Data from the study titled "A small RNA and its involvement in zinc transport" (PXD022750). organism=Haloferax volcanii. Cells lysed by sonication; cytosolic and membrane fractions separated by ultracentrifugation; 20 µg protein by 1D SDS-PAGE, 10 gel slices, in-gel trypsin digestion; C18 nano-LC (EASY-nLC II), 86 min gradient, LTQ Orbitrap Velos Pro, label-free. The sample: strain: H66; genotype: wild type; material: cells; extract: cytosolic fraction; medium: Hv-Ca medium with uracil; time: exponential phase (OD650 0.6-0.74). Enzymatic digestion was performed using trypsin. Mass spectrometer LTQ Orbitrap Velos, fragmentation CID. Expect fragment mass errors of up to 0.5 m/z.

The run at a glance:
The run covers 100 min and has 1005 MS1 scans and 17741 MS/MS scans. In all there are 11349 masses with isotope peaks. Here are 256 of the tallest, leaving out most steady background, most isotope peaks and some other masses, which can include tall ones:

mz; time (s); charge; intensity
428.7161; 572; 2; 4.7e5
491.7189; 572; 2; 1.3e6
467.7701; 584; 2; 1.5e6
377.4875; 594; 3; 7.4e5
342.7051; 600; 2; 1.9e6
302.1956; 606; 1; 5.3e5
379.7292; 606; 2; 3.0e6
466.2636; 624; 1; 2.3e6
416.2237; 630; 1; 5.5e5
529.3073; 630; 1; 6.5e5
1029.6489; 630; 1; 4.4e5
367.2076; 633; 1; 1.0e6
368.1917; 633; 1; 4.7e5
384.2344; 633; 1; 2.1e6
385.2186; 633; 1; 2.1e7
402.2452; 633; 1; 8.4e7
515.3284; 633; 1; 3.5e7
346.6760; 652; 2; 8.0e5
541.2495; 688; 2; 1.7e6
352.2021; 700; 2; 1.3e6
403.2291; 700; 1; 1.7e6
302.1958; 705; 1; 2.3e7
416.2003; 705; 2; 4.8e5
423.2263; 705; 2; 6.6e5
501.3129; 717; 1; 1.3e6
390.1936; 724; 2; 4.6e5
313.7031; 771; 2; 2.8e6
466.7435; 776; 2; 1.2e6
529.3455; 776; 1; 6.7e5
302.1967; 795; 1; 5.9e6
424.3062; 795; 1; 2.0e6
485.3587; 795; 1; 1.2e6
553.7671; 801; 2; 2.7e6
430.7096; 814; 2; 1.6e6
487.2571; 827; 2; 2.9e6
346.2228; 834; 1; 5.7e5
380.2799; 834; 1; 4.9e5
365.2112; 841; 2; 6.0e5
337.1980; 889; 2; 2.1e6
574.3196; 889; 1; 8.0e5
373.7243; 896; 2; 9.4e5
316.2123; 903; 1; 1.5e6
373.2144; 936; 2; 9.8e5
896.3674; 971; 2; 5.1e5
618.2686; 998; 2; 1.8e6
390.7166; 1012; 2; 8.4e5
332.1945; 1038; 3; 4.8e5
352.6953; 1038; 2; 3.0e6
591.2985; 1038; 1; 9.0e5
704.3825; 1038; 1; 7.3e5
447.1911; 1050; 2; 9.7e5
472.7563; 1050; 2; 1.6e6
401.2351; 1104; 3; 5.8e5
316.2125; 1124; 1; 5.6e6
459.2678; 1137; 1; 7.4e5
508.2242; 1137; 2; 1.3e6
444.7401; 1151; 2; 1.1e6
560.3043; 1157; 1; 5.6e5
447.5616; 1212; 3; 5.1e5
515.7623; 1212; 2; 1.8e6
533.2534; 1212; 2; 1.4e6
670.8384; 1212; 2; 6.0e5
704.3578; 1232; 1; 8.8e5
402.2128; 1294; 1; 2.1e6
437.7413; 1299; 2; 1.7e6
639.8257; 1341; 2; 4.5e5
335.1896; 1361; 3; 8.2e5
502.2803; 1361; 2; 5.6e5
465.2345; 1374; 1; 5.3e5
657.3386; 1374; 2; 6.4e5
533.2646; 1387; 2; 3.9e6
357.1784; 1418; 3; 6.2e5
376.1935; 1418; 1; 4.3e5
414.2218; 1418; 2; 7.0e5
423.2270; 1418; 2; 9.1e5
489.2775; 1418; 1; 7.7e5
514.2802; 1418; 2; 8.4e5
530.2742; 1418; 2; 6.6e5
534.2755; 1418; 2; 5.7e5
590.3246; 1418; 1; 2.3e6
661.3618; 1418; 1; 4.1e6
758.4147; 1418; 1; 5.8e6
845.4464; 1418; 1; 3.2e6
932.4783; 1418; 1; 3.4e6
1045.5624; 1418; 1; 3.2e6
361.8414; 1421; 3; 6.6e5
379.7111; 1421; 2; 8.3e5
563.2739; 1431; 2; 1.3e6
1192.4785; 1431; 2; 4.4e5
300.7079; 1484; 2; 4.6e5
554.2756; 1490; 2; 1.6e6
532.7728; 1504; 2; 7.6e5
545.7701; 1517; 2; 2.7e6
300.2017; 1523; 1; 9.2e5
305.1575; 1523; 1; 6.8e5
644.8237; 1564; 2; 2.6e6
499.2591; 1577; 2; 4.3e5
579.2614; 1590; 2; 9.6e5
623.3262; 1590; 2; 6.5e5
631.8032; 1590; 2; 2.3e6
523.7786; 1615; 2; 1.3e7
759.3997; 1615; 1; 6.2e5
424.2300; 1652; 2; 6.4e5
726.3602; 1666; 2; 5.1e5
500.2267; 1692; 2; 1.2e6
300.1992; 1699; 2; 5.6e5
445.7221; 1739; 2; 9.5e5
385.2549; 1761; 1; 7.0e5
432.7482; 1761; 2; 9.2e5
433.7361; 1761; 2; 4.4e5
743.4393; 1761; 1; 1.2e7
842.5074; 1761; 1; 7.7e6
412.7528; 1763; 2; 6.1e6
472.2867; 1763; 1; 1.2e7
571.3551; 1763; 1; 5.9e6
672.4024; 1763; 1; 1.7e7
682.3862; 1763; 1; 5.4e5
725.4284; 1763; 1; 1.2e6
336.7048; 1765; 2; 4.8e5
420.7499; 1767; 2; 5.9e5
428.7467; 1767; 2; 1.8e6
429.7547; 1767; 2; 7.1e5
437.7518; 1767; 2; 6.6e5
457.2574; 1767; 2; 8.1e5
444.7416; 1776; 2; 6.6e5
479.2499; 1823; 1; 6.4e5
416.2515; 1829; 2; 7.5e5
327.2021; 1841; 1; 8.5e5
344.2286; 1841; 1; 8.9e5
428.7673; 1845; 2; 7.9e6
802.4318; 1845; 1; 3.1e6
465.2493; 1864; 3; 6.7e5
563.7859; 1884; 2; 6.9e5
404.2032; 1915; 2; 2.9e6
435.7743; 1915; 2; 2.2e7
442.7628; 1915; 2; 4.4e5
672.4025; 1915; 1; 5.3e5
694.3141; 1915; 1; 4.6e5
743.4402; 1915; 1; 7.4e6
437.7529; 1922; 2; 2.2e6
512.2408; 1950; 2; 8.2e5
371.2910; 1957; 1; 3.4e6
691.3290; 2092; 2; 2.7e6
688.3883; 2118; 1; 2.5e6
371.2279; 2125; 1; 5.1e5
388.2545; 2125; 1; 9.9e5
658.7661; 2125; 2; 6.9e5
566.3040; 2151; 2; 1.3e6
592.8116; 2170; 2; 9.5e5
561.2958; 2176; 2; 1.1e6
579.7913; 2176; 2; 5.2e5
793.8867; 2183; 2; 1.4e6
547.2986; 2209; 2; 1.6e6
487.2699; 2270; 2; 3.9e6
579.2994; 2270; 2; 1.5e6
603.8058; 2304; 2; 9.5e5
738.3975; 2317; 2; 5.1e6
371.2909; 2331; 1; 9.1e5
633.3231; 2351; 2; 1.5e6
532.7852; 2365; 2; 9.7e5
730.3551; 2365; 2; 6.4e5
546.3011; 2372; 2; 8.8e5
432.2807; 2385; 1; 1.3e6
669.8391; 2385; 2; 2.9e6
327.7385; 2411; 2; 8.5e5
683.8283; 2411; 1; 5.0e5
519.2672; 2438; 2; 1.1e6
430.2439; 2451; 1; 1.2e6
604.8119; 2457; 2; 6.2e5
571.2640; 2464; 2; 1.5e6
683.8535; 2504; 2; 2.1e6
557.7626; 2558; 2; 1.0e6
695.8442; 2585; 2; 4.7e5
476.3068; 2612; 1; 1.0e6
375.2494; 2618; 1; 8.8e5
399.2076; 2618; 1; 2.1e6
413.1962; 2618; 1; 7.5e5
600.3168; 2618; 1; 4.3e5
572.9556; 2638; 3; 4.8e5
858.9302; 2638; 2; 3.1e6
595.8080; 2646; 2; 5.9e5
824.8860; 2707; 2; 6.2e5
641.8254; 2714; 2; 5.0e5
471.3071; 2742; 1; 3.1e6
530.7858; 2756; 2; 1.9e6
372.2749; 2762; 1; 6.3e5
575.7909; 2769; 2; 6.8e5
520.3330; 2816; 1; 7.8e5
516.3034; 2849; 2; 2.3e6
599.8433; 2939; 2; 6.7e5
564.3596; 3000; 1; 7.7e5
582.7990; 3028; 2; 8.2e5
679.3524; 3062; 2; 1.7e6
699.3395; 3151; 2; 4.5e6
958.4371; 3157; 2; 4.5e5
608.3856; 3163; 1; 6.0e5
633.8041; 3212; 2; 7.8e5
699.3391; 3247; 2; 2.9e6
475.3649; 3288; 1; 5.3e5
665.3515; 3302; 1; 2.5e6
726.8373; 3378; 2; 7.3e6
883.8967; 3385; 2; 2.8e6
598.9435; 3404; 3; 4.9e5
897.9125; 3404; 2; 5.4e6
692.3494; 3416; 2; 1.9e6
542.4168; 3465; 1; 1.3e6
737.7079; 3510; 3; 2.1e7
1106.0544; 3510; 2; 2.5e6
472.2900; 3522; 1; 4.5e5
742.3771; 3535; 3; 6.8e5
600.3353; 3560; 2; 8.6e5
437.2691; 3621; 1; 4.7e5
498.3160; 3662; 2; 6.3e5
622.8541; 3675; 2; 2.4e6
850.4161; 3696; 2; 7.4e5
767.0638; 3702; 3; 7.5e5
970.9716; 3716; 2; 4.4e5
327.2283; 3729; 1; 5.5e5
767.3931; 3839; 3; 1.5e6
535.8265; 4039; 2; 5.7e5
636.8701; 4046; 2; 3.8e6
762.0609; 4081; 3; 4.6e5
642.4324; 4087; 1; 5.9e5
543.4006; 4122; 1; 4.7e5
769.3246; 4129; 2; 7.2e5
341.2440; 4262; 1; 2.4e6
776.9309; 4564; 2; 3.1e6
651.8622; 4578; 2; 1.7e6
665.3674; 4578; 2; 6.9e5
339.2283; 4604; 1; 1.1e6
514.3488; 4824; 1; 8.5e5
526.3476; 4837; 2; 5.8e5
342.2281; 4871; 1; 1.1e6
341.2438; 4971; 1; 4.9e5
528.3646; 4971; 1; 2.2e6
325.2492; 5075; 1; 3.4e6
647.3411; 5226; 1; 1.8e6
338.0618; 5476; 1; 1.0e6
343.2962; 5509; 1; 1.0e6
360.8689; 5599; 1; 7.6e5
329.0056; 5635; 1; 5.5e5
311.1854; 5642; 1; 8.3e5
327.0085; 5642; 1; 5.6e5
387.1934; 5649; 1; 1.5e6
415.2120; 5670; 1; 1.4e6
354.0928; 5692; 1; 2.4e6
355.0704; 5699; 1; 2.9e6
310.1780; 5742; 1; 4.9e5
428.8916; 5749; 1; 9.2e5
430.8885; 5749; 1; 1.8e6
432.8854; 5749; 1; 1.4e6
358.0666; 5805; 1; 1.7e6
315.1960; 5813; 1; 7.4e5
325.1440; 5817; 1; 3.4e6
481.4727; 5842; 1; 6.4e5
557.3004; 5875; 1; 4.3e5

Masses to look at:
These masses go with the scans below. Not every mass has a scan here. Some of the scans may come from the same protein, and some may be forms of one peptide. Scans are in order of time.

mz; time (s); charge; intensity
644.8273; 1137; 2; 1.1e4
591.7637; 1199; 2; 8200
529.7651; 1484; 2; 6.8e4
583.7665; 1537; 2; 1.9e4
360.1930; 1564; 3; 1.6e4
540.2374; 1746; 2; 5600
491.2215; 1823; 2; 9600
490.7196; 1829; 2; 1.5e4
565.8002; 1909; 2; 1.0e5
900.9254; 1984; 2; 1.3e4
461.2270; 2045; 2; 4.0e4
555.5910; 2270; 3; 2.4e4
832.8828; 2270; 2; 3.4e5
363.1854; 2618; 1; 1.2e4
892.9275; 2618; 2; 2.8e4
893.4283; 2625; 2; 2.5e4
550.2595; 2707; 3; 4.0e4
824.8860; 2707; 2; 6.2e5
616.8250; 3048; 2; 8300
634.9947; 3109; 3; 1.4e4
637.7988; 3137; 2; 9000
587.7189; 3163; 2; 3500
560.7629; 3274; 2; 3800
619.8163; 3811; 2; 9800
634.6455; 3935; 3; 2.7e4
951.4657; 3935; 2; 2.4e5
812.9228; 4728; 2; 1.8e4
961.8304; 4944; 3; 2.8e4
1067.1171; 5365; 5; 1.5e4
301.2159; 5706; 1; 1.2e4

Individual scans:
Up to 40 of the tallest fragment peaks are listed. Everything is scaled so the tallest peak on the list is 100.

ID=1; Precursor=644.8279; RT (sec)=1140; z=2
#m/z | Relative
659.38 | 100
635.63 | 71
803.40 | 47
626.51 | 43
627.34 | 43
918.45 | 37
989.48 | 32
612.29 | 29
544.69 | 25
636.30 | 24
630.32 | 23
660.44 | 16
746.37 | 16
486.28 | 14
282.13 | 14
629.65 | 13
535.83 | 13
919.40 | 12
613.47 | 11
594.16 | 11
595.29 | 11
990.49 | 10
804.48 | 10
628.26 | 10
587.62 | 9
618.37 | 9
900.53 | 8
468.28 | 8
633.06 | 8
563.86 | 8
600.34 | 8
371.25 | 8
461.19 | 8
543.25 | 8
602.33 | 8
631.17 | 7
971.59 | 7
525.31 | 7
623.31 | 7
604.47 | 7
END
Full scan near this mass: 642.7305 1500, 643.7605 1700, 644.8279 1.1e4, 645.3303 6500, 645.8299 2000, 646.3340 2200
Match: VTVADGSPTGQTR
Conf.: 99%
Ion assignments:
  282.13 b3-H2O
  371.25 b4
  461.19 y4
  468.28 b5-H2O
  486.28 b5
  525.31 b6-H2O
  535.83 y11-H2O++
  543.25 b6
  544.69 y11++
  602.33 a7
  612.29 b7-H2O
  613.47 b7-H2O iso1
  630.32 b7
  631.17 b7 iso1
  635.63 precursor-H2O++
  659.38 y6
  660.44 y6 iso1
  746.37 y7
  803.40 y8
  804.48 y8 iso1
  900.53 y9-H2O
  918.45 y9
  919.40 y9 iso1
  971.59 y10-H2O
  989.48 y10
  990.49 y10 iso1

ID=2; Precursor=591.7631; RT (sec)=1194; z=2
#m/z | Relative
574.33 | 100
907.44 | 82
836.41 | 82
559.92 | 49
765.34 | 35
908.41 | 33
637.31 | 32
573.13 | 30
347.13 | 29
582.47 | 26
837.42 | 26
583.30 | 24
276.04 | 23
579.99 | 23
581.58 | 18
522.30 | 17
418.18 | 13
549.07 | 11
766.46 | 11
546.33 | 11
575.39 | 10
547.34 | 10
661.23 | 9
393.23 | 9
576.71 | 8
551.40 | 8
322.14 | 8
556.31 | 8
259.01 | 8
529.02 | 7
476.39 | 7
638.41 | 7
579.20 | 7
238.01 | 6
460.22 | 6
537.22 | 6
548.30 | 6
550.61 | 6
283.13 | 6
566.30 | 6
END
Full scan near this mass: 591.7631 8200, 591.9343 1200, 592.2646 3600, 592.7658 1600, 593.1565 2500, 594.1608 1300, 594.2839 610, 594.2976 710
Match: M[+15.9949]QAAQDEAFR
Conf.: 99%
Ion assignments:
  259.01 b2-NH3
  276.04 b2
  322.14 y2
  347.13 b3
  393.23 y3
  418.18 b4
  522.30 y4
  546.33 b5
  637.31 y5
  638.41 y5 iso1
  661.23 b6
  765.34 y6
  766.46 y6 iso1
  836.41 y7
  837.42 y7 iso1
  907.44 y8
  908.41 y8 iso1

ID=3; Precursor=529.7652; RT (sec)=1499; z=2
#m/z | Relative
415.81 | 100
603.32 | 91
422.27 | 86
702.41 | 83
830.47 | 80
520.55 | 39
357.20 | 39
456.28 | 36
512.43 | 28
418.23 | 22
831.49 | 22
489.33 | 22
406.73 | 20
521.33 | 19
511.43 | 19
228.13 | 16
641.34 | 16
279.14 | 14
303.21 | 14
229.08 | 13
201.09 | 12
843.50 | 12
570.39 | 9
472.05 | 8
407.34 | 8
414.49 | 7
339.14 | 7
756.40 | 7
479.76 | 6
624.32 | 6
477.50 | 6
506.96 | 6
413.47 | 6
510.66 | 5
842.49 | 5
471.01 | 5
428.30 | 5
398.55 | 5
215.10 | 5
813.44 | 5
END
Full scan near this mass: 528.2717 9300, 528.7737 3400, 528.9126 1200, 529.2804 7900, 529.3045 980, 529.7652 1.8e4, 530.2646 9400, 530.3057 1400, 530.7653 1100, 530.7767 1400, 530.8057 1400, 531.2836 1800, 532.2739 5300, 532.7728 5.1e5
Match: DLQVNADQR
Conf.: 99%
Ion assignments:
  201.09 a2
  303.21 y2
  339.14 b3-H2O
  357.20 b3
  406.73 y7-H2O++
  415.81 y7++
  418.23 y3
  428.30 a4
  456.28 b4
  489.33 y4
  520.55 precursor-H2O++
  570.39 b5
  603.32 y5
  624.32 b6-NH3
  641.34 b6
  702.41 y6
  756.40 b7
  813.44 y7-NH3
  830.47 y7
  831.49 y7 iso1

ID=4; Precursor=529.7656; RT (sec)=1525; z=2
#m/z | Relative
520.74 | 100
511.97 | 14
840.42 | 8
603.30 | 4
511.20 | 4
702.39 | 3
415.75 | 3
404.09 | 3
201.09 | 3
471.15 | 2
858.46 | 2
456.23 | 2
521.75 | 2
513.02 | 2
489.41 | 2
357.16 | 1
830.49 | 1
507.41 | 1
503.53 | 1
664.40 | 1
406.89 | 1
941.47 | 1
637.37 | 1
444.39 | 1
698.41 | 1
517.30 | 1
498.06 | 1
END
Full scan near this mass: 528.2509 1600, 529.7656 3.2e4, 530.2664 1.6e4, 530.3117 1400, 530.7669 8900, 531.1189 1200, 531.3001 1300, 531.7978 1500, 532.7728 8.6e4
Same precursor as scan 3 and at about the same time. The peaks in common include scan 3's b4, y5, y6 and y7++.
Match: DLQVNADQR
Conf.: 99%
Ion assignments:
  201.09 a2
  415.75 y7++
  456.23 b4
  471.15 y4-H2O
  520.74 precursor-H2O++
  603.30 y5
  702.39 y6

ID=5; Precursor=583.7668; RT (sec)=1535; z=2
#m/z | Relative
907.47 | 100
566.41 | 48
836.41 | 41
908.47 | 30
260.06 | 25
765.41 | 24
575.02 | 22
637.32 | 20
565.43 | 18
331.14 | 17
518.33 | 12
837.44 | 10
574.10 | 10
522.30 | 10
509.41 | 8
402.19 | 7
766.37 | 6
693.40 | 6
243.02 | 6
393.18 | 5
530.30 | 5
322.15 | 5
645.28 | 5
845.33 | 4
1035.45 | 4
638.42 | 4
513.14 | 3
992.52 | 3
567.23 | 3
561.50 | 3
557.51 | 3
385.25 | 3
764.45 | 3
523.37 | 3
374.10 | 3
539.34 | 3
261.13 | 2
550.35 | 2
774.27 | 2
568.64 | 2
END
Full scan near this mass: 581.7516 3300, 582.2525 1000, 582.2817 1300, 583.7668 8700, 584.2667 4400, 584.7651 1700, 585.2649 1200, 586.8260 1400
Against scan 2, this peptide measures about 15.99 Da lighter. Shared peaks include that scan's y2, y3, y4, y5, y6, y7 and y8. Moved by the same mass: scan 2's b2 to 260.06, b3 to 331.14, b4 to 402.19, b5 to 530.30, b6 to 645.28.
Match: MQAAQDEAFR
Conf.: 99%
Ion assignments:
  243.02 b2-NH3
  260.06 b2
  322.15 y2
  331.14 b3
  385.25 b4-NH3
  393.18 y3
  402.19 b4
  509.41 y9-H2O++
  513.14 b5-NH3
  518.33 y9++
  522.30 y4
  523.37 y4 iso1
  530.30 b5
  575.02 precursor-H2O++
  637.32 y5
  638.42 y5 iso1
  645.28 b6
  765.41 y6
  766.37 y6 iso1
  774.27 b7
  836.41 y7
  837.44 y7 iso1
  845.33 b8
  907.47 y8
  908.47 y8 iso1
  992.52 b9
  1035.45 y9

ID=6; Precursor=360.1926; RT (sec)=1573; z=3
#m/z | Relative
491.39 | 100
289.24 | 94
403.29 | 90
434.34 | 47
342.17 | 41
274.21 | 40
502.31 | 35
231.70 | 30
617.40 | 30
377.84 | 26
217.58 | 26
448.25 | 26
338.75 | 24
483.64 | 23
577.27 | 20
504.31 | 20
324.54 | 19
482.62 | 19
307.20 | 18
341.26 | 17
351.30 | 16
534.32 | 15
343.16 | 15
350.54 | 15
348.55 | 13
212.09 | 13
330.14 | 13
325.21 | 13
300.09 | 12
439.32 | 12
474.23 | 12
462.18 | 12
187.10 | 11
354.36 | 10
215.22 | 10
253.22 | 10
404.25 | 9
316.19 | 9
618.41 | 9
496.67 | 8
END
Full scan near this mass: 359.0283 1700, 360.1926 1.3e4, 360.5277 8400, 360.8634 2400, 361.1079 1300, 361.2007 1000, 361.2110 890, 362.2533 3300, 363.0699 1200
Match: PNIHDVEVR
Conf.: 99%
Ion assignments:
  212.09 b2
  231.70 b4++
  274.21 y2
  289.24 b5++
  307.20 b3-H2O
  325.21 b3
  338.75 b6++
  354.36 precursor-H2O+++
  377.84 y6++
  403.29 y3
  404.25 y3 iso1
  434.34 y7++
  462.18 b4
  491.39 y8++
  502.31 y4
  577.27 b5
  617.40 y5
  618.41 y5 iso1

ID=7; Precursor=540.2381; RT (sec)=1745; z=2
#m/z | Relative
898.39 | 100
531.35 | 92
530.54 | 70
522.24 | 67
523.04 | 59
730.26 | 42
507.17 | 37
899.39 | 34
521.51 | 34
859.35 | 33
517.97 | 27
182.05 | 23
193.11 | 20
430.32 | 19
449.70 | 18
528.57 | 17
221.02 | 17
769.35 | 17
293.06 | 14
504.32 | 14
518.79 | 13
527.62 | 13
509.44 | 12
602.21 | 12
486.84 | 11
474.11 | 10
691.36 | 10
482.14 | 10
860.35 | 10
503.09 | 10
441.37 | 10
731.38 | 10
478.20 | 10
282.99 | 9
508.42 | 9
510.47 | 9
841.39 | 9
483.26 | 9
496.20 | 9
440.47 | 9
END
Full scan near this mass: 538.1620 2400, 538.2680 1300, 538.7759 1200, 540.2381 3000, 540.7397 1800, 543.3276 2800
Match: GYEQKYEY
Conf.: 99%
Ion assignments:
  182.05 y1
  193.11 a2
  221.02 b2
  293.06 y2-H2O
  430.32 y6++
  449.70 b7++
  474.11 y3
  478.20 b4
  531.35 precursor-H2O++
  602.21 y4
  730.26 y5
  731.38 y5 iso1
  769.35 b6
  841.39 y6-H2O
  859.35 y6
  860.35 y6 iso1
  898.39 b7
  899.39 b7 iso1

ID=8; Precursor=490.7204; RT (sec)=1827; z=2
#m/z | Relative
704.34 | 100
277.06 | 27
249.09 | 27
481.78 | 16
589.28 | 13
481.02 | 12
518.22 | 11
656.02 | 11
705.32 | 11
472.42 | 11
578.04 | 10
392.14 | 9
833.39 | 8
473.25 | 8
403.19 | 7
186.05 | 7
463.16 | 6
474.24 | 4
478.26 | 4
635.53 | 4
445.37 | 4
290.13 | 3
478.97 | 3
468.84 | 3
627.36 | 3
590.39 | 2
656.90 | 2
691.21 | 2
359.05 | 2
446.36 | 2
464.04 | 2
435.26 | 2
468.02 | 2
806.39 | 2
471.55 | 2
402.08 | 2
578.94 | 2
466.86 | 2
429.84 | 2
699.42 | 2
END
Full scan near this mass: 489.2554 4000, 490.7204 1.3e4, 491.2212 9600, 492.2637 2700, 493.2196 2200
Match: FEDADLDR
Conf.: 99%
Ion assignments:
  249.09 a2
  277.06 b2
  290.13 y2
  392.14 b3
  403.19 y3
  463.16 b4
  464.04 b4 iso1
  481.78 precursor-H2O++
  518.22 y4
  589.28 y5
  590.39 y5 iso1
  691.21 b6
  704.34 y6
  705.32 y6 iso1
  806.39 b7
  833.39 y7

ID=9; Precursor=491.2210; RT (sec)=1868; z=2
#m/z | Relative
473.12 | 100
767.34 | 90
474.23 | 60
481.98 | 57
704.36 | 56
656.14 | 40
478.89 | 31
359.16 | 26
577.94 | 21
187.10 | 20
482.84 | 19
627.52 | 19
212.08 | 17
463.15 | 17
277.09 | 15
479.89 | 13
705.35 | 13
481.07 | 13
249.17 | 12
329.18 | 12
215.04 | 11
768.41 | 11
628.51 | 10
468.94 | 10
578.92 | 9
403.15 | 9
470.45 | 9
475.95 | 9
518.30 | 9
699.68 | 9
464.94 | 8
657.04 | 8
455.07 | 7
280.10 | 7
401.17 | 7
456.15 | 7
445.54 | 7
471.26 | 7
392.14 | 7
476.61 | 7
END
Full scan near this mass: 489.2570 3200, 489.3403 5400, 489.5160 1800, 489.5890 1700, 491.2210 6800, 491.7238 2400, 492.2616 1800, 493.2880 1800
Match: FEDADLDR isolated at M+1
Conf.: 95%
Ion assignments:
  249.17 a2
  277.09 b2
  392.14 b3
  403.15 y3
  463.15 b4
  481.98 precursor-H2O++
  518.30 y4
  704.36 y6
  705.35 y6 iso1

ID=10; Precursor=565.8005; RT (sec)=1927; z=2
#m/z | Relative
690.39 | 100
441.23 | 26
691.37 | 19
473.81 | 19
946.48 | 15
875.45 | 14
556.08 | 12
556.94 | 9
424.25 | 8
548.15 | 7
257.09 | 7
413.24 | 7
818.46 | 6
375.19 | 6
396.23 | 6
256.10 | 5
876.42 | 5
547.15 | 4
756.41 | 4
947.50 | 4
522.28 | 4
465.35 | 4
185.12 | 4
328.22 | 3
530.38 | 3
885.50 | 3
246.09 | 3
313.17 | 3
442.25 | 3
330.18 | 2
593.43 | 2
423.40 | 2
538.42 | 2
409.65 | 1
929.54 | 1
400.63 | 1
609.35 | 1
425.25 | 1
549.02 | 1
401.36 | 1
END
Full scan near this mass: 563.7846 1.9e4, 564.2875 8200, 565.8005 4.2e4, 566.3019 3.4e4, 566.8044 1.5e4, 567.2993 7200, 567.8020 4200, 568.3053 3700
Match: ALAGQPAFEAR
Conf.: 99%
Ion assignments:
  185.12 b2
  246.09 y2
  256.10 b3
  313.17 b4
  375.19 y3
  413.24 a5
  424.25 b5-NH3
  425.25 b5-NH3 iso1
  441.23 b5
  442.25 b5 iso1
  473.81 y9++
  522.28 y4
  530.38 y10++
  609.35 b7
  690.39 y6
  691.37 y6 iso1
  756.41 b8
  818.46 y7
  875.45 y8
  876.42 y8 iso1
  885.50 b9
  946.48 y9
  947.50 y9 iso1

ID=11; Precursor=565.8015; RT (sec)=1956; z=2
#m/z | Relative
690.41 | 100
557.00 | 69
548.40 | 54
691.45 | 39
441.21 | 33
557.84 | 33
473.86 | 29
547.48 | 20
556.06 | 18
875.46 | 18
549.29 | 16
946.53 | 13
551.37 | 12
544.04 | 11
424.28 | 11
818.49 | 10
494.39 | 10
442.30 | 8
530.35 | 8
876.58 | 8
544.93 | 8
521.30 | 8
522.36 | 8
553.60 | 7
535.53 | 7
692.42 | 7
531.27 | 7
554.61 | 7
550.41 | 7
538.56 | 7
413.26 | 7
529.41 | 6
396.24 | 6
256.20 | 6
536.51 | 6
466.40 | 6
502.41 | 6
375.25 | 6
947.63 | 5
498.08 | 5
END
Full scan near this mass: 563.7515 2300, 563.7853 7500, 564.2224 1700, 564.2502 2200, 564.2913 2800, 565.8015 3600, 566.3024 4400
Same precursor as scan 10 and at about the same time. Shared peaks include scan 10's y3, y4, y6, y7, y8, y9, y9++ and y10++.
Match: ALAGQPAFEAR
Conf.: 99%
Ion assignments:
  256.20 b3
  375.25 y3
  413.26 a5
  424.28 b5-NH3
  441.21 b5
  442.30 b5 iso1
  473.86 y9++
  521.30 b6-NH3
  522.36 y4
  530.35 y10++
  557.00 precursor-H2O++
  690.41 y6
  691.45 y6 iso1
  818.49 y7
  875.46 y8
  876.58 y8 iso1
  946.53 y9
  947.63 y9 iso1

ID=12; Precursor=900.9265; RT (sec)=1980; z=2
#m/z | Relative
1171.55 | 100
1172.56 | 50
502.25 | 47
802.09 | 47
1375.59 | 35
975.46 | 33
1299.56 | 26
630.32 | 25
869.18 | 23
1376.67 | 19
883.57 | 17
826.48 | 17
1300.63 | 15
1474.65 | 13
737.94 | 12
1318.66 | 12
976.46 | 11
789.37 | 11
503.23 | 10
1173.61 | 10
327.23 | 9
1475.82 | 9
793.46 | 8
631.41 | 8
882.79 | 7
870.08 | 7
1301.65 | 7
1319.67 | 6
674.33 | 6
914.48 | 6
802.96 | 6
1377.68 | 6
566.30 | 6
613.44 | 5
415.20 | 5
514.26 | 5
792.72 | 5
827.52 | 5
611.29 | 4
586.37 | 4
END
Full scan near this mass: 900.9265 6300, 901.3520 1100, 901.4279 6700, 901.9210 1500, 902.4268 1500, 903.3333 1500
Match: VVQVGM[+15.9949]PVADDGDPETR
Conf.: 99%
Ion assignments:
  327.23 b3
  502.25 y4
  503.23 y4 iso1
  586.37 y11++
  613.44 b6-NH3
  630.32 b6
  631.41 b6 iso1
  674.33 y6
  737.94 y14++
  789.37 y7
  802.09 y15++
  826.48 b8
  827.52 b8 iso1
  975.46 y9
  976.46 y9 iso1
  1171.55 y11
  1172.56 y11 iso1
  1299.56 b13
  1300.63 b13 iso1
  1318.66 y12
  1319.67 y12 iso1
  1375.59 y13
  1376.67 y13 iso1
  1474.65 y14
  1475.82 y14 iso1

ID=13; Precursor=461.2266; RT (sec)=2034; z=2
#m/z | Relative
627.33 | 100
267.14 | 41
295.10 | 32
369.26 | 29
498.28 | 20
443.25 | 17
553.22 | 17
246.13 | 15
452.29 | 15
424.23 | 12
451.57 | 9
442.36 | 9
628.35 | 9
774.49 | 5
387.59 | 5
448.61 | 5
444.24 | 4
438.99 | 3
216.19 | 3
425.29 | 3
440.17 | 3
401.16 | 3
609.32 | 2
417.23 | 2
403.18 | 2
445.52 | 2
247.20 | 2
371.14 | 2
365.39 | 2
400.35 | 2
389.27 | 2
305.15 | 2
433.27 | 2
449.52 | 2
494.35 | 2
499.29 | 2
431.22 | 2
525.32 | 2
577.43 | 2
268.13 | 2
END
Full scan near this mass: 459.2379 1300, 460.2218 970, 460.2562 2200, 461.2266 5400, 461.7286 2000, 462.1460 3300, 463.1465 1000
Match: FFEEPPR
Conf.: 99%
Ion assignments:
  267.14 a2
  295.10 b2
  369.26 y3
  424.23 b3
  425.29 b3 iso1
  452.29 precursor-H2O++
  498.28 y4
  499.29 y4 iso1
  553.22 b4
  609.32 y5-H2O
  627.33 y5
  628.35 y5 iso1
  774.49 y6

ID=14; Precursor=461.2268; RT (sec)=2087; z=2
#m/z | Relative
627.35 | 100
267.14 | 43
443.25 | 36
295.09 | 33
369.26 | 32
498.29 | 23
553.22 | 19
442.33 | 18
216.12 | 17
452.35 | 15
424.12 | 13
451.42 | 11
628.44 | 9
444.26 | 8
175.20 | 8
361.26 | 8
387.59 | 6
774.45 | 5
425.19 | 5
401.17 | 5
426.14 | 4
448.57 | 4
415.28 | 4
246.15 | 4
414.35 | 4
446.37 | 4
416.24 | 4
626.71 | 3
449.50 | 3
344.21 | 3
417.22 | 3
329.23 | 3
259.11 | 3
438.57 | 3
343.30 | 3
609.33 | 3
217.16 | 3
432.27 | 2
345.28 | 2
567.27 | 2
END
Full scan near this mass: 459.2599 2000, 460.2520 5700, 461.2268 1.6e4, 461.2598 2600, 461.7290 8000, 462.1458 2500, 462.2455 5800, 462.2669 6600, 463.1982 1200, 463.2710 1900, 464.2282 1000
Same precursor as scan 13. The peaks in common include that scan's b2, b3, b4, y3, y4, y5 and y6.
Match: FFEEPPR
Conf.: 99%
Ion assignments:
  175.20 y1
  267.14 a2
  295.09 b2
  369.26 y3
  424.12 b3
  425.19 b3 iso1
  452.35 precursor-H2O++
  498.29 y4
  553.22 b4
  609.33 y5-H2O
  627.35 y5
  628.44 y5 iso1
  774.45 y6

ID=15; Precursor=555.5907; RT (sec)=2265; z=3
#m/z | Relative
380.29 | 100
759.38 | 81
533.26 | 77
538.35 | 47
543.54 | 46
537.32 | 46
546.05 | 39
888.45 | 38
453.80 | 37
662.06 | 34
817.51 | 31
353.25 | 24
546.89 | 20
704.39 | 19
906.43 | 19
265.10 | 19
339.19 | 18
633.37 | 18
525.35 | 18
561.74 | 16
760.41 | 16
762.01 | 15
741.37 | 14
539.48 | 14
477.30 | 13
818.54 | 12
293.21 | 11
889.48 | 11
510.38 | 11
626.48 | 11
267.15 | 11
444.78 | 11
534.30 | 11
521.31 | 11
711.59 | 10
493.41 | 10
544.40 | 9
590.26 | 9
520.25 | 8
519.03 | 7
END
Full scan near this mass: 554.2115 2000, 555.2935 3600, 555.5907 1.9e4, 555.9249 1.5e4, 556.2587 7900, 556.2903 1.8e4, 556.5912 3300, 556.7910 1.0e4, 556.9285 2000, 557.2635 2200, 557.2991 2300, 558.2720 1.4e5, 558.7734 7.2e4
Match: AATVAETDFPEPM[+15.9949]NR
Conf.: 99%
Ion assignments:
  267.15 y4++
  380.29 b8++
  444.78 b9-H2O++ or y7-H2O++
  453.80 y7++ or b9++
  493.41 b10-H2O++
  525.35 b6-H2O
  533.26 y4
  534.30 y4 iso1
  561.74 y9++
  626.48 y10++
  662.06 y11++
  711.59 y12++
  741.37 y6-H2O or b8-H2O
  759.38 y6 or b8
  762.01 y13++
  888.45 b9-H2O or y7-H2O
  906.43 y7 or b9

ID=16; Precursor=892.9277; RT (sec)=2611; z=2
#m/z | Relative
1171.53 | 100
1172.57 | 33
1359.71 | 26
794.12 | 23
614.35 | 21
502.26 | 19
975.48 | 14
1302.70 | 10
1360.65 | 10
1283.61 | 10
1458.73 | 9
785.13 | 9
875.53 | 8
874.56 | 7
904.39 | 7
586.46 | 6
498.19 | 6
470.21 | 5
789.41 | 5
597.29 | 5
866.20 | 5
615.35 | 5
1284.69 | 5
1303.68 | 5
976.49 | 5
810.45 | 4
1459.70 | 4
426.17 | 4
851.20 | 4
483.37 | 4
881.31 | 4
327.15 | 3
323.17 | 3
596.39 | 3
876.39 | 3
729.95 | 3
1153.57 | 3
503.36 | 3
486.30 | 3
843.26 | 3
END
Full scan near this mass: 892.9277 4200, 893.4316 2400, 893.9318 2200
Compared with scan 12, this peptide measures about 16.00 Da lighter. Shared peaks include that scan's b3, y4, y7, y9 and y11. Shifted by that mass: scan 12's b6 to 614.35, b8 to 810.45, b13 to 1283.61, y12 to 1302.70, y13 to 1359.71.
Match: VVQVGMPVADDGDPETR
Conf.: 99%
Ion assignments:
  327.15 b3
  426.17 b4
  483.37 b5
  502.26 y4
  503.36 y4 iso1
  596.39 b6-H2O
  597.29 b6-NH3
  614.35 b6
  615.35 b6 iso1
  729.95 y14++
  785.13 y15-H2O++
  789.41 y7
  794.12 y15++
  810.45 b8
  904.39 y8
  975.48 y9
  976.49 y9 iso1
  1153.57 y11-H2O
  1171.53 y11
  1172.57 y11 iso1
  1283.61 b13
  1302.70 y12
  1303.68 y12 iso1
  1359.71 y13
  1360.65 y13 iso1
  1458.73 y14
  1459.70 y14 iso1

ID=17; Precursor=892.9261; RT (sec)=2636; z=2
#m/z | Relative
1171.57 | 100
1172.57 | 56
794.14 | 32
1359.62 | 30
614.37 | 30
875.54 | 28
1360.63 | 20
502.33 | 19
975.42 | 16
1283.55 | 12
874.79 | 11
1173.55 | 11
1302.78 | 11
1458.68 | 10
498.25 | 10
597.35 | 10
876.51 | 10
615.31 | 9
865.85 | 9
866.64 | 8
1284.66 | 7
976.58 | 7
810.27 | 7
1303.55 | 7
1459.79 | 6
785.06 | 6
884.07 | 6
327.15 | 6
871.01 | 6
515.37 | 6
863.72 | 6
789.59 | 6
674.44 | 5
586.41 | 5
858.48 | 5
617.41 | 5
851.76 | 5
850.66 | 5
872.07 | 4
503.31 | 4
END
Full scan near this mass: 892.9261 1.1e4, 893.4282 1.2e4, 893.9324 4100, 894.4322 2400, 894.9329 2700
Same precursor as scan 16 and at about the same time. The peaks in common include scan 16's b13, y4, y9, y11, y12, y13, y14 and y15++.
Match: VVQVGMPVADDGDPETR
Conf.: 99%
Ion assignments:
  327.15 b3
  502.33 y4
  503.31 y4 iso1
  597.35 b6-NH3
  614.37 b6
  615.31 b6 iso1
  617.41 y5
  674.44 y6
  785.06 y15-H2O++
  794.14 y15++
  884.07 precursor-H2O++
  975.42 y9
  976.58 y9 iso1
  1171.57 y11
  1172.57 y11 iso1
  1283.55 b13
  1302.78 y12
  1359.62 y13
  1360.63 y13 iso1
  1458.68 y14
  1459.79 y14 iso1

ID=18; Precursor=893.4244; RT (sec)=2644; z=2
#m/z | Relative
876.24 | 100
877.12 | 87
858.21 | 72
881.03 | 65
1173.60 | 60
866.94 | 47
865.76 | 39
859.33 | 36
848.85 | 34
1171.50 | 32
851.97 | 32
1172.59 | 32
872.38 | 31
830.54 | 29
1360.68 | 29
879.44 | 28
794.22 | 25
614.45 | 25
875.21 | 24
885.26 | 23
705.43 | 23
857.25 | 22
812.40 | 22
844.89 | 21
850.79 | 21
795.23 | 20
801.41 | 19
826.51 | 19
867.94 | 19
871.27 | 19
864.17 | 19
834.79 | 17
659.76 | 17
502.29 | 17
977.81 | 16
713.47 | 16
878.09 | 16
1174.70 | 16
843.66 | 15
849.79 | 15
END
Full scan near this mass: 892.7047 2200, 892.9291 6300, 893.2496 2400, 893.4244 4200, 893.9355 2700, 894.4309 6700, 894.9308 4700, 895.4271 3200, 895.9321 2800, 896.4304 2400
Match: unknown

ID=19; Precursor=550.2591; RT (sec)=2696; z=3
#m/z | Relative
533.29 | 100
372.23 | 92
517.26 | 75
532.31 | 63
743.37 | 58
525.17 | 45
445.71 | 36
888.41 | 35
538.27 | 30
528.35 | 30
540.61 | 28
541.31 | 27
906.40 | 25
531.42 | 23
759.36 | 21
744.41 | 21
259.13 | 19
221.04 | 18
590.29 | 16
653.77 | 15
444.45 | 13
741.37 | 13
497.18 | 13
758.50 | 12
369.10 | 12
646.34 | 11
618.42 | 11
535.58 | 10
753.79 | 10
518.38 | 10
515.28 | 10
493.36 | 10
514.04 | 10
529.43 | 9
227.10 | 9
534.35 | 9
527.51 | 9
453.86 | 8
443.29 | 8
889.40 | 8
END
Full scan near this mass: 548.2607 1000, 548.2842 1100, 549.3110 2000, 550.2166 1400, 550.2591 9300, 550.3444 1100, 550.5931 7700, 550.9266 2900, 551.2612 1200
Against scan 15, the neutral mass is about 15.99 Da lighter. Shifted by that mass, divided by the ion's charge: that scan's y4 to 517.26, y4++ to 259.13, y10++ to 618.42, y11++ to 653.77, y13++ to 753.79.
Match: AATVAETDFPEPMNR
Conf.: 99%
Ion assignments:
  259.13 y4++
  372.23 y6++
  445.71 y7++
  453.86 b9++
  493.36 b10-H2O++
  515.28 a6
  517.26 y4
  518.38 y4 iso1
  525.17 b6-H2O
  618.42 y10++
  646.34 y5
  653.77 y11++
  741.37 b8-H2O
  743.37 y6
  744.41 y6 iso1
  753.79 y13++
  759.36 b8
  906.40 b9

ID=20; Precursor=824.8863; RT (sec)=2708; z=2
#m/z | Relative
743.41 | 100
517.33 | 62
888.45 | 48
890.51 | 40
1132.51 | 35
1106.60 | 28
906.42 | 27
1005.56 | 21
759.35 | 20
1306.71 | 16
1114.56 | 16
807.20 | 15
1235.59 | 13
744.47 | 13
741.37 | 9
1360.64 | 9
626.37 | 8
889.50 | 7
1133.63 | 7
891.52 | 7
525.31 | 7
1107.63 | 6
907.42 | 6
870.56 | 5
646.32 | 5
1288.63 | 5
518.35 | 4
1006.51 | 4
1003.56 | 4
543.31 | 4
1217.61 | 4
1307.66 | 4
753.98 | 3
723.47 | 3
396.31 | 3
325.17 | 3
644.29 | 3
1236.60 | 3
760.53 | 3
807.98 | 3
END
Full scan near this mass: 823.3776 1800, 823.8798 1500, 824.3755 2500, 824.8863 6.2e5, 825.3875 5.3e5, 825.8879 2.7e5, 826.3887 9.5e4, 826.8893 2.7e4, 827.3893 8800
Same neutral mass as scan 19, at another charge and at about the same time. The peaks in common include that scan's b8, b9, y4, y5, y6 and y13++.
Match: AATVAETDFPEPMNR
Conf.: 99%
Ion assignments:
  325.17 b4-H2O
  396.31 b5-H2O
  517.33 y4
  518.35 y4 iso1
  525.31 b6-H2O
  543.31 b6
  626.37 b7-H2O
  644.29 b7
  646.32 y5
  741.37 b8-H2O
  743.41 y6
  744.47 y6 iso1
  753.98 y13++
  759.35 b8
  760.53 b8 iso1
  888.45 b9-H2O
  889.50 b9-H2O iso1
  890.51 y7
  891.52 y7 iso1
  906.42 b9
  907.42 b9 iso1
  1003.56 b10
  1005.56 y8
  1006.51 y8 iso1
  1106.60 y9
  1107.63 y9 iso1
  1114.56 b11-H2O
  1132.51 b11
  1133.63 b11 iso1
  1217.61 y10-H2O
  1235.59 y10
  1236.60 y10 iso1
  1288.63 y11-H2O
  1306.71 y11
  1307.66 y11 iso1
  1360.64 b13

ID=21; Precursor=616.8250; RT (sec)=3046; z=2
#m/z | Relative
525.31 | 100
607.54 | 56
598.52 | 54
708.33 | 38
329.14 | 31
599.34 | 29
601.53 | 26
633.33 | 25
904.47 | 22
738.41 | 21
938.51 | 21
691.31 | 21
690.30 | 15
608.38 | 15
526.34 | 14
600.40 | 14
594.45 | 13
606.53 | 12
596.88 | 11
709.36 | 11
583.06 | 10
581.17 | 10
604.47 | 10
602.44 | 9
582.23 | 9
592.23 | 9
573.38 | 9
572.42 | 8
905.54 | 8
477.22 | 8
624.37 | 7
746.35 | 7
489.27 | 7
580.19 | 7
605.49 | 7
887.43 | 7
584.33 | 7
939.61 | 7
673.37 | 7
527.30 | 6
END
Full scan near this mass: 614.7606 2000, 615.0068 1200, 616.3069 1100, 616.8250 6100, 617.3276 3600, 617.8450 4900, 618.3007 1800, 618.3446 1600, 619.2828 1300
Match: MYSLNVPVPGR
Conf.: 99%
Ion assignments:
  329.14 y3
  477.22 b4-H2O
  525.31 y5
  526.34 y5 iso1
  592.23 b5-NH3
  607.54 precursor-H2O++
  624.37 y6
  690.30 b6-H2O
  691.31 b6-NH3
  708.33 b6
  709.36 b6 iso1
  738.41 y7
  887.43 b8-NH3
  904.47 b8
  905.54 b8 iso1
  938.51 y9
  939.61 y9 iso1

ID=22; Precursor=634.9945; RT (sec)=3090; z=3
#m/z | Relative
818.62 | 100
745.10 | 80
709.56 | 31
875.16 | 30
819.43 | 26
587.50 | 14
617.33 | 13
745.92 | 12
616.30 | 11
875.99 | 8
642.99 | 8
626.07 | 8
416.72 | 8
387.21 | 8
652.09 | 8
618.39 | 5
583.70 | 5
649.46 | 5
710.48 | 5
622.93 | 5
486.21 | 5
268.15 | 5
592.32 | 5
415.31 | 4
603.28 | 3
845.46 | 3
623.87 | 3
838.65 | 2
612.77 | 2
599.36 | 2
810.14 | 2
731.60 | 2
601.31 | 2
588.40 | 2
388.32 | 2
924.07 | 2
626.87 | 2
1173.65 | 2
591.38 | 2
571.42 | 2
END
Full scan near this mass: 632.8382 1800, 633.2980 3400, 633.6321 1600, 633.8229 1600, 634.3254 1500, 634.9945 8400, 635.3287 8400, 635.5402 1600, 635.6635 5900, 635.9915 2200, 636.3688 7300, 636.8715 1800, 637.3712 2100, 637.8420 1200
Match: GPLFADEPEDTKTEILK
Conf.: 99%
Ion assignments:
  268.15 b3
  387.21 a4
  415.31 b4
  416.72 y7++
  486.21 b5
  583.70 y15+++
  587.50 y10++
  601.31 b6
  603.28 y5
  616.30 y16+++
  642.99 y11-H2O++
  652.09 y11++
  709.56 y12++
  731.60 y6
  745.10 y13++
  818.62 y14++
  875.16 y15++
  1173.65 y10

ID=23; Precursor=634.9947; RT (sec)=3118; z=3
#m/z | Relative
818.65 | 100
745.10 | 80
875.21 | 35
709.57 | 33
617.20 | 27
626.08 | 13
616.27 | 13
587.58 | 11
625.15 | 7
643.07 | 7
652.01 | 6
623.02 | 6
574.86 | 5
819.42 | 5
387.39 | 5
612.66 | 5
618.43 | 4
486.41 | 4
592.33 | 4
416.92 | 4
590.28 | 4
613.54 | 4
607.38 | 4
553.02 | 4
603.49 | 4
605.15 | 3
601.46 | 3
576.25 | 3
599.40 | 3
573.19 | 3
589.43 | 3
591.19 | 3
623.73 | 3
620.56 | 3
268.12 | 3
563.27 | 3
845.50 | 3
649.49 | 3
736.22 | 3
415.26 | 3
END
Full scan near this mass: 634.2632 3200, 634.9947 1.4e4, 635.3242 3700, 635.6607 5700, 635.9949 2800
The same precursor as scan 22 and at about the same time. Recurring here: that scan's y5, y10++, y11++, y12++, y13++, y14++, y15++ and y16+++.
Match: GPLFADEPEDTKTEILK
Conf.: 99%
Ion assignments:
  268.12 b3
  415.26 b4
  486.41 b5
  587.58 y10++
  601.46 b6
  603.49 y5
  616.27 y16+++
  652.01 y11++
  709.57 y12++
  745.10 y13++
  818.65 y14++
  875.21 y15++

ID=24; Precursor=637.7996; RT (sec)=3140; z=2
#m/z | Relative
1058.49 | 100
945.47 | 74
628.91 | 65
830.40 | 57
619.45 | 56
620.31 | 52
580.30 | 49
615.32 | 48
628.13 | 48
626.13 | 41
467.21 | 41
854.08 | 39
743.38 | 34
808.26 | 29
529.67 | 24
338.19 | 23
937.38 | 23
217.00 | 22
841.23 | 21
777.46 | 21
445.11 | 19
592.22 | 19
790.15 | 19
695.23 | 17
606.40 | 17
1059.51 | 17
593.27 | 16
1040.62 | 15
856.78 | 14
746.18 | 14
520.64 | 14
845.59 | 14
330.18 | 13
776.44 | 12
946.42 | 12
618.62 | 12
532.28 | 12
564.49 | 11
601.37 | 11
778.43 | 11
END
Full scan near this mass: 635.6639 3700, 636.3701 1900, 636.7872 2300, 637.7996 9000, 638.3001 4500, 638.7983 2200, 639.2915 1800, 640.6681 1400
Match: SELDSYIEYR
Conf.: 99%
Ion assignments:
  217.00 b2
  330.18 b3
  338.19 y2
  445.11 b4
  467.21 y3
  529.67 y8++
  532.28 b5
  580.30 y4
  628.91 precursor-H2O++
  695.23 b6
  743.38 y5
  808.26 b7
  830.40 y6
  937.38 b8
  945.47 y7
  946.42 y7 iso1
  1058.49 y8
  1059.51 y8 iso1

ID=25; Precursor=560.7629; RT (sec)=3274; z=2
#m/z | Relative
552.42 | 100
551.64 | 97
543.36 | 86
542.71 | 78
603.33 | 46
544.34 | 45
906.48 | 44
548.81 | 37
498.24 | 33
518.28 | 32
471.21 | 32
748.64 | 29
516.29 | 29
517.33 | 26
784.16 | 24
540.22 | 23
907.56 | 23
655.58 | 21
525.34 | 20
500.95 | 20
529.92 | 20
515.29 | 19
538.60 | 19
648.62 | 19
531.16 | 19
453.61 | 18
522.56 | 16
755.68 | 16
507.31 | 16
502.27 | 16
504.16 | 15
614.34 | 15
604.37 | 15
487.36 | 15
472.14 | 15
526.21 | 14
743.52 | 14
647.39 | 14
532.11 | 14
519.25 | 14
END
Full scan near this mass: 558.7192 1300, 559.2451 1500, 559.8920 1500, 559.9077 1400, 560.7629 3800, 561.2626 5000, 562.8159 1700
Match: ADFAIETGEAP
Conf.: 90%
Ion assignments:
  518.28 b5
  519.25 b5 iso1
  551.64 precursor-H2O++
  603.33 y6
  604.37 y6 iso1
  647.39 b6

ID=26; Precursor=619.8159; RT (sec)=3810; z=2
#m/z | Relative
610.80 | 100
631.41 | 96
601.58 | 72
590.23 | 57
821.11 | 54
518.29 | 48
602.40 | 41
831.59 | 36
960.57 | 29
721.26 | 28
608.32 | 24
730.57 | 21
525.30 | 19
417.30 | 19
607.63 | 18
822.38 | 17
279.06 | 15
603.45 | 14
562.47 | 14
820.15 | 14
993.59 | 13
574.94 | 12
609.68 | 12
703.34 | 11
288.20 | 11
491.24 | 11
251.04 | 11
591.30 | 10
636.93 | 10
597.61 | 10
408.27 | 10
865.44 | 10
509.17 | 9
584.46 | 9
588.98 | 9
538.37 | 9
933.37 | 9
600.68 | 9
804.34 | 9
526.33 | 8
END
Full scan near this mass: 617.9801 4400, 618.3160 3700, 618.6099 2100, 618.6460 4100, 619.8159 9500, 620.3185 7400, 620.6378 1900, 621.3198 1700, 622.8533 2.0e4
Match: DYETVLTELR
Conf.: 99%
Ion assignments:
  251.04 a2
  279.06 b2
  288.20 y2
  408.27 b3
  417.30 y3
  491.24 b4-H2O
  509.17 b4
  518.29 y4
  562.47 y9++
  590.23 b5-H2O
  591.30 b5-H2O iso1
  608.32 b5
  610.80 precursor-H2O++
  631.41 y5
  703.34 b6-H2O
  721.26 b6
  730.57 y6
  804.34 b7-H2O
  822.38 b7
  831.59 y7
  933.37 b8-H2O
  960.57 y8

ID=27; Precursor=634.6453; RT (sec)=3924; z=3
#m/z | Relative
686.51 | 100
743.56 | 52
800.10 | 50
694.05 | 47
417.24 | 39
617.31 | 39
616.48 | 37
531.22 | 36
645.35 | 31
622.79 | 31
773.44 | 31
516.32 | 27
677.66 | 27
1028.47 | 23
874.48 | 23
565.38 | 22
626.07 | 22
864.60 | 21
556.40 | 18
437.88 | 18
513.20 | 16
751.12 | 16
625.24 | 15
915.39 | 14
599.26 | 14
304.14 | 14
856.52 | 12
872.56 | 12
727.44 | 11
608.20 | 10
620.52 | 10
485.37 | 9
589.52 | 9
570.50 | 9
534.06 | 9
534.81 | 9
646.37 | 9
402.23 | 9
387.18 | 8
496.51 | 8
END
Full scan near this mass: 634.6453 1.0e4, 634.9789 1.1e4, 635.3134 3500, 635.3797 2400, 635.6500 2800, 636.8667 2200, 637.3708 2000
Match: GTGWEPTADITQEVLER
Conf.: 99%
Ion assignments:
  304.14 y2
  387.18 y6++
  402.23 b4
  417.24 y3
  437.88 y7++
  485.37 y8-H2O++
  513.20 b5-H2O
  516.32 y4
  531.22 b5
  556.40 b11-H2O++
  565.38 b11++
  620.52 b12-H2O++
  645.35 y5
  646.37 y5 iso1
  686.51 y12++
  694.05 b13++
  743.56 b14++
  751.12 y13++
  773.44 y6
  800.10 b15++
  864.60 b16++
  872.56 y15++
  874.48 y7
  915.39 b9
  1028.47 b10

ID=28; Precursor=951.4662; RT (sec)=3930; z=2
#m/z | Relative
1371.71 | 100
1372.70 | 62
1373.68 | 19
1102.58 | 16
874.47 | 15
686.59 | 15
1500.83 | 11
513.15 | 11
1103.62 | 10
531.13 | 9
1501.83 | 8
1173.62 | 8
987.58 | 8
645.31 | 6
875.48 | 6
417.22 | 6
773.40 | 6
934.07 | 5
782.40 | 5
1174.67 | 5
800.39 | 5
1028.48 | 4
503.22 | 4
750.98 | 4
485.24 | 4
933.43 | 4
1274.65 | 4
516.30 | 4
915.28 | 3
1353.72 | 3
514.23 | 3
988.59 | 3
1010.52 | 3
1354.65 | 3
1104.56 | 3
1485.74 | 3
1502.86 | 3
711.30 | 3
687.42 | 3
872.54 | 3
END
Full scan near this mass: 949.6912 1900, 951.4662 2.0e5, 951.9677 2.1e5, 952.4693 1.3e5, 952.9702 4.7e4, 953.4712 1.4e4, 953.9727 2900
The same neutral mass as scan 27, in a different charge state and at about the same time. The peaks in common include that scan's y3, y4, y5, y6, y7, y12++, y13++ and y15++.
Match: GTGWEPTADITQEVLER
Conf.: 99%
Ion assignments:
  417.22 y3
  485.24 y8-H2O++
  503.22 a5
  513.15 b5-H2O
  516.30 y4
  531.13 b5
  645.31 y5
  686.59 y12++
  711.30 b7-H2O
  750.98 y13++
  773.40 y6
  782.40 b8-H2O
  800.39 b8
  872.54 y15++
  874.47 y7
  875.48 y7 iso1
  915.28 b9
  987.58 y8
  988.59 y8 iso1
  1010.52 b10-H2O
  1028.48 b10
  1102.58 y9
  1103.62 y9 iso1
  1173.62 y10
  1174.67 y10 iso1
  1274.65 y11
  1353.72 y12-H2O
  1371.71 y12
  1372.70 y12 iso1
  1485.74 b14
  1500.83 y13
  1501.83 y13 iso1

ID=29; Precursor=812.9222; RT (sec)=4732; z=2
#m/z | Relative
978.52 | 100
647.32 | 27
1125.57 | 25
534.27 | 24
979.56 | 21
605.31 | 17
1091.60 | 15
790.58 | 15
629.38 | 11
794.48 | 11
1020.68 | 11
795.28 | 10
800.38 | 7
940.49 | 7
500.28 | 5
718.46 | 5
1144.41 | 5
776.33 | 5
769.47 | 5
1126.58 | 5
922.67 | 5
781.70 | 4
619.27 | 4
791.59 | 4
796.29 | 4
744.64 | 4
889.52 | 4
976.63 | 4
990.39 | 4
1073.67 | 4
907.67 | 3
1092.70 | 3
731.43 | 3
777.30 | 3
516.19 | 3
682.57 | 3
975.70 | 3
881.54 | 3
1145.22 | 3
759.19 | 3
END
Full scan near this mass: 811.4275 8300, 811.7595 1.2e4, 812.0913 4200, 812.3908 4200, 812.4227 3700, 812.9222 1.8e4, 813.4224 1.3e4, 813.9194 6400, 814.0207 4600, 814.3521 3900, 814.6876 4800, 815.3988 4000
Match: LASDLFPYLAPFDR
Conf.: 90%
Ion assignments:
  500.28 b5
  516.19 y4-H2O
  534.27 y4
  605.31 y5
  619.27 a6
  629.38 b6-H2O
  647.32 b6
  718.46 y6
  881.54 y7
  889.52 b8-H2O
  978.52 y8
  979.56 y8 iso1
  1020.68 b9
  1073.67 b10-H2O
  1091.60 b10
  1092.70 b10 iso1
  1125.57 y9
  1126.58 y9 iso1

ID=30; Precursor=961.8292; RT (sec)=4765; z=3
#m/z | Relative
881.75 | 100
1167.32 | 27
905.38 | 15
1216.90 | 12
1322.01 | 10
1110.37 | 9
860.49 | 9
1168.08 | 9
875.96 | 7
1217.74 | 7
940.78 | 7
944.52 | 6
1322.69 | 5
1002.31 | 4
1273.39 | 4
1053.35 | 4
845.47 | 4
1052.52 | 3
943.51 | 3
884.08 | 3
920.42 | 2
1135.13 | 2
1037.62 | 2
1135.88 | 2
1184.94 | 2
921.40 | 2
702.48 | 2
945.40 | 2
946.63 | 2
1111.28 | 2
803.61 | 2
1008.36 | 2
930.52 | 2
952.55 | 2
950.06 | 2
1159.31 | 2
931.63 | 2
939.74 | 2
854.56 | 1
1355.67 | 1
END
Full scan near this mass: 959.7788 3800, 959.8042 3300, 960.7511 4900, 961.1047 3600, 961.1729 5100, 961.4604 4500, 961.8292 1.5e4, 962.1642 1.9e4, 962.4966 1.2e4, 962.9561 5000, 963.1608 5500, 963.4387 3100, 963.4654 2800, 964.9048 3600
Match: LGAPLVNDTVTISLSDHLTSM[+15.9949]PTIESR
Conf.: 90%
Ion assignments:
  845.47 y15++
  881.75 y24+++
  905.38 y25+++
  943.51 y17-H2O++
  1002.31 y18++
  1037.62 y9
  1052.52 y19++
  1110.37 y20++
  1167.32 y21++
  1216.90 y22++
  1273.39 y23++
  1322.01 y24++

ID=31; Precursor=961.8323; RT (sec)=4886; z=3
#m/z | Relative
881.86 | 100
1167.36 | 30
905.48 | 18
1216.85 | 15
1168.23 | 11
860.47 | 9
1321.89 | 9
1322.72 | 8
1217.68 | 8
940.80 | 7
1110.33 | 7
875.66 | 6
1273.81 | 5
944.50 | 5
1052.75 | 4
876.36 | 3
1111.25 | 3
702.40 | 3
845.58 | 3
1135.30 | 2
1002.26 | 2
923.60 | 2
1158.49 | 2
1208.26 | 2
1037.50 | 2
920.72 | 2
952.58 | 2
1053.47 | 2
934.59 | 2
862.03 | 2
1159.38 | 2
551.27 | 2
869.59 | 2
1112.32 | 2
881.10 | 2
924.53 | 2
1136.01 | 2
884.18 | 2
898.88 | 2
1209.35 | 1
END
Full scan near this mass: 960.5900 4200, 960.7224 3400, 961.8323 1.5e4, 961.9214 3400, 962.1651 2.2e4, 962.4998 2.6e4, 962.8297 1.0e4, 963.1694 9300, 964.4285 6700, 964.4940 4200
Same precursor as scan 30, but 2 min later. Shared peaks include scan 30's y18++, y19++, y20++, y21++, y22++, y24++, y24+++ and y25+++.
Match: LGAPLVNDTVTISLSDHLTSM[+15.9949]PTIESR
Conf.: 90%
Ion assignments:
  702.40 y6
  845.58 y15++
  881.86 y24+++
  905.48 y25+++
  1002.26 y18++
  1037.50 y9
  1052.75 y19++
  1110.33 y20++
  1167.36 y21++
  1216.85 y22++
  1321.89 y24++

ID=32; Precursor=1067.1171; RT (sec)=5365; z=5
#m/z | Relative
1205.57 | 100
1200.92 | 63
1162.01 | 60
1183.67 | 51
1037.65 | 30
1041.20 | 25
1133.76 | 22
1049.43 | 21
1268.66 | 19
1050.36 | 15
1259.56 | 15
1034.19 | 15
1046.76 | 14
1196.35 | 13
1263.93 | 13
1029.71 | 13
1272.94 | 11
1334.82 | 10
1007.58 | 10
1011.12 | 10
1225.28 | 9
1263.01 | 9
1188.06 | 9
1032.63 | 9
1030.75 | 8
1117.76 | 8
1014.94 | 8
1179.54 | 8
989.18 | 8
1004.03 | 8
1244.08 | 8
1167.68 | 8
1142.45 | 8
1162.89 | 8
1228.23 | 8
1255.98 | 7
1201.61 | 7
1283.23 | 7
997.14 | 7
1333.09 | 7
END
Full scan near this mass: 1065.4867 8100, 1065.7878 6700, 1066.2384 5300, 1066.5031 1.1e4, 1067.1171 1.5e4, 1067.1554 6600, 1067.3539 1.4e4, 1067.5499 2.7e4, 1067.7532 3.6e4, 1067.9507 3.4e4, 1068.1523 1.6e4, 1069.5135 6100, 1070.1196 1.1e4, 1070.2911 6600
Match: unidentified

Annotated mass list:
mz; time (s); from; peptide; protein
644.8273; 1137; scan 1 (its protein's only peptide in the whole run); VTVADGSPTGQTR; VWA domain-containing protein (A0A6C0UTJ8) (rests on one peptide)
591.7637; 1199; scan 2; M[+15.9949]QAAQDEAFR; TetR family transcriptional regulator C-terminal domain-containing protein (A0A8T5CU75)
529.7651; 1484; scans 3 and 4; DLQVNADQR; agl13
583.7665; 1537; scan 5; MQAAQDEAFR; TetR family transcriptional regulator C-terminal domain-containing protein (A0A8T5CU75)
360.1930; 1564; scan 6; PNIHDVEVR; agl13
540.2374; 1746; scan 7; GYEQKYEY; cobJ
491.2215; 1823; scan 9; FEDADLDR isolated at M+1; 2'-5' RNA ligase family protein (A0A6C0UQ35)
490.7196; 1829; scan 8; FEDADLDR; 2'-5' RNA ligase family protein (A0A6C0UQ35)
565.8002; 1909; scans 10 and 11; ALAGQPAFEAR; 2'-5' RNA ligase family protein (A0A6C0UQ35)
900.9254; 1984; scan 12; VVQVGM[+15.9949]PVADDGDPETR; TetR family transcriptional regulator C-terminal domain-containing protein (A0A8T5CU75)
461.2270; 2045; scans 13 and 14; FFEEPPR; 2'-5' RNA ligase family protein (A0A6C0UQ35)
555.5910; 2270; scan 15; AATVAETDFPEPM[+15.9949]NR; 2Fe-2S iron-sulfur cluster binding domain-containing protein (A0A6C0UUF3)
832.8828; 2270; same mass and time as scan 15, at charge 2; AATVAETDFPEPM[+15.9949]NR; 2Fe-2S iron-sulfur cluster binding domain-containing protein (A0A6C0UUF3)
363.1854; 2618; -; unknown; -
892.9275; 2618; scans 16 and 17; VVQVGMPVADDGDPETR; TetR family transcriptional regulator C-terminal domain-containing protein (A0A8T5CU75)
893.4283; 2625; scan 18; unknown; -
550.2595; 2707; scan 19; AATVAETDFPEPMNR; 2Fe-2S iron-sulfur cluster binding domain-containing protein (A0A6C0UUF3)
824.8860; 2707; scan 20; AATVAETDFPEPMNR; 2Fe-2S iron-sulfur cluster binding domain-containing protein (A0A6C0UUF3)
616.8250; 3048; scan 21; MYSLNVPVPGR; 2'-5' RNA ligase family protein (A0A6C0UQ35)
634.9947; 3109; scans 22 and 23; GPLFADEPEDTKTEILK; TetR family transcriptional regulator C-terminal domain-containing protein (A0A8T5CU75)
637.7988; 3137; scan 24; SELDSYIEYR; TetR family transcriptional regulator C-terminal domain-containing protein (A0A8T5CU75)
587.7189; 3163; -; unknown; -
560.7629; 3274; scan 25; ADFAIETGEAP; 2Fe-2S iron-sulfur cluster binding domain-containing protein (A0A6C0UUF3)
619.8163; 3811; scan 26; DYETVLTELR; TetR family transcriptional regulator C-terminal domain-containing protein (A0A8T5CU75)
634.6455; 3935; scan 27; GTGWEPTADITQEVLER; 2Fe-2S iron-sulfur cluster binding domain-containing protein (A0A6C0UUF3)
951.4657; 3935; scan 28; GTGWEPTADITQEVLER; 2Fe-2S iron-sulfur cluster binding domain-containing protein (A0A6C0UUF3)
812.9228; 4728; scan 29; LASDLFPYLAPFDR; 2'-5' RNA ligase family protein (A0A6C0UQ35)
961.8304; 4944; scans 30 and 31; LGAPLVNDTVTISLSDHLTSM[+15.9949]PTIESR; cobJ
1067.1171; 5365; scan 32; unknown; -
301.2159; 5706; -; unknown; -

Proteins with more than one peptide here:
- Scans 2, 5, 12, 16, 17, 22, 23, 24 and 26: 5 peptides of TetR family transcriptional regulator C-terminal domain-containing protein (JK351_18455, A0A8T5CU75). These scans cover residues 5-21, 73-89, 108-127 and 188-197 of its 210 residues.
- Scans 3, 4 and 6: 2 peptides of Probable low-salt glycan biosynthesis epimerase Agl13 (agl13, D4GU69). These scans cover residues 2-19 of its 156 residues.
- Scans 7, 30 and 31: 2 peptides of Precorrin-3B C(17)-methyltransferase (cobJ, A0A8T5BZC9). These scans cover residues 214-240 and 337-344 of its 344 residues.
- Scans 8, 9, 10, 11, 13, 14, 21 and 29: 5 peptides of 2'-5' RNA ligase family protein (FQA18_12760, A0A6C0UQ35). These scans cover residues 1-11, 15-28, 40-47, 55-65 and 71-77 of its 165 residues.
- Scans 15, 19, 20, 25, 27 and 28: 3 peptides of 2Fe-2S iron-sulfur cluster binding domain-containing protein (FQA18_11790, A0A6C0UUF3). These scans cover residues 27-43, 45-59 and 183-193 of its 193 residues.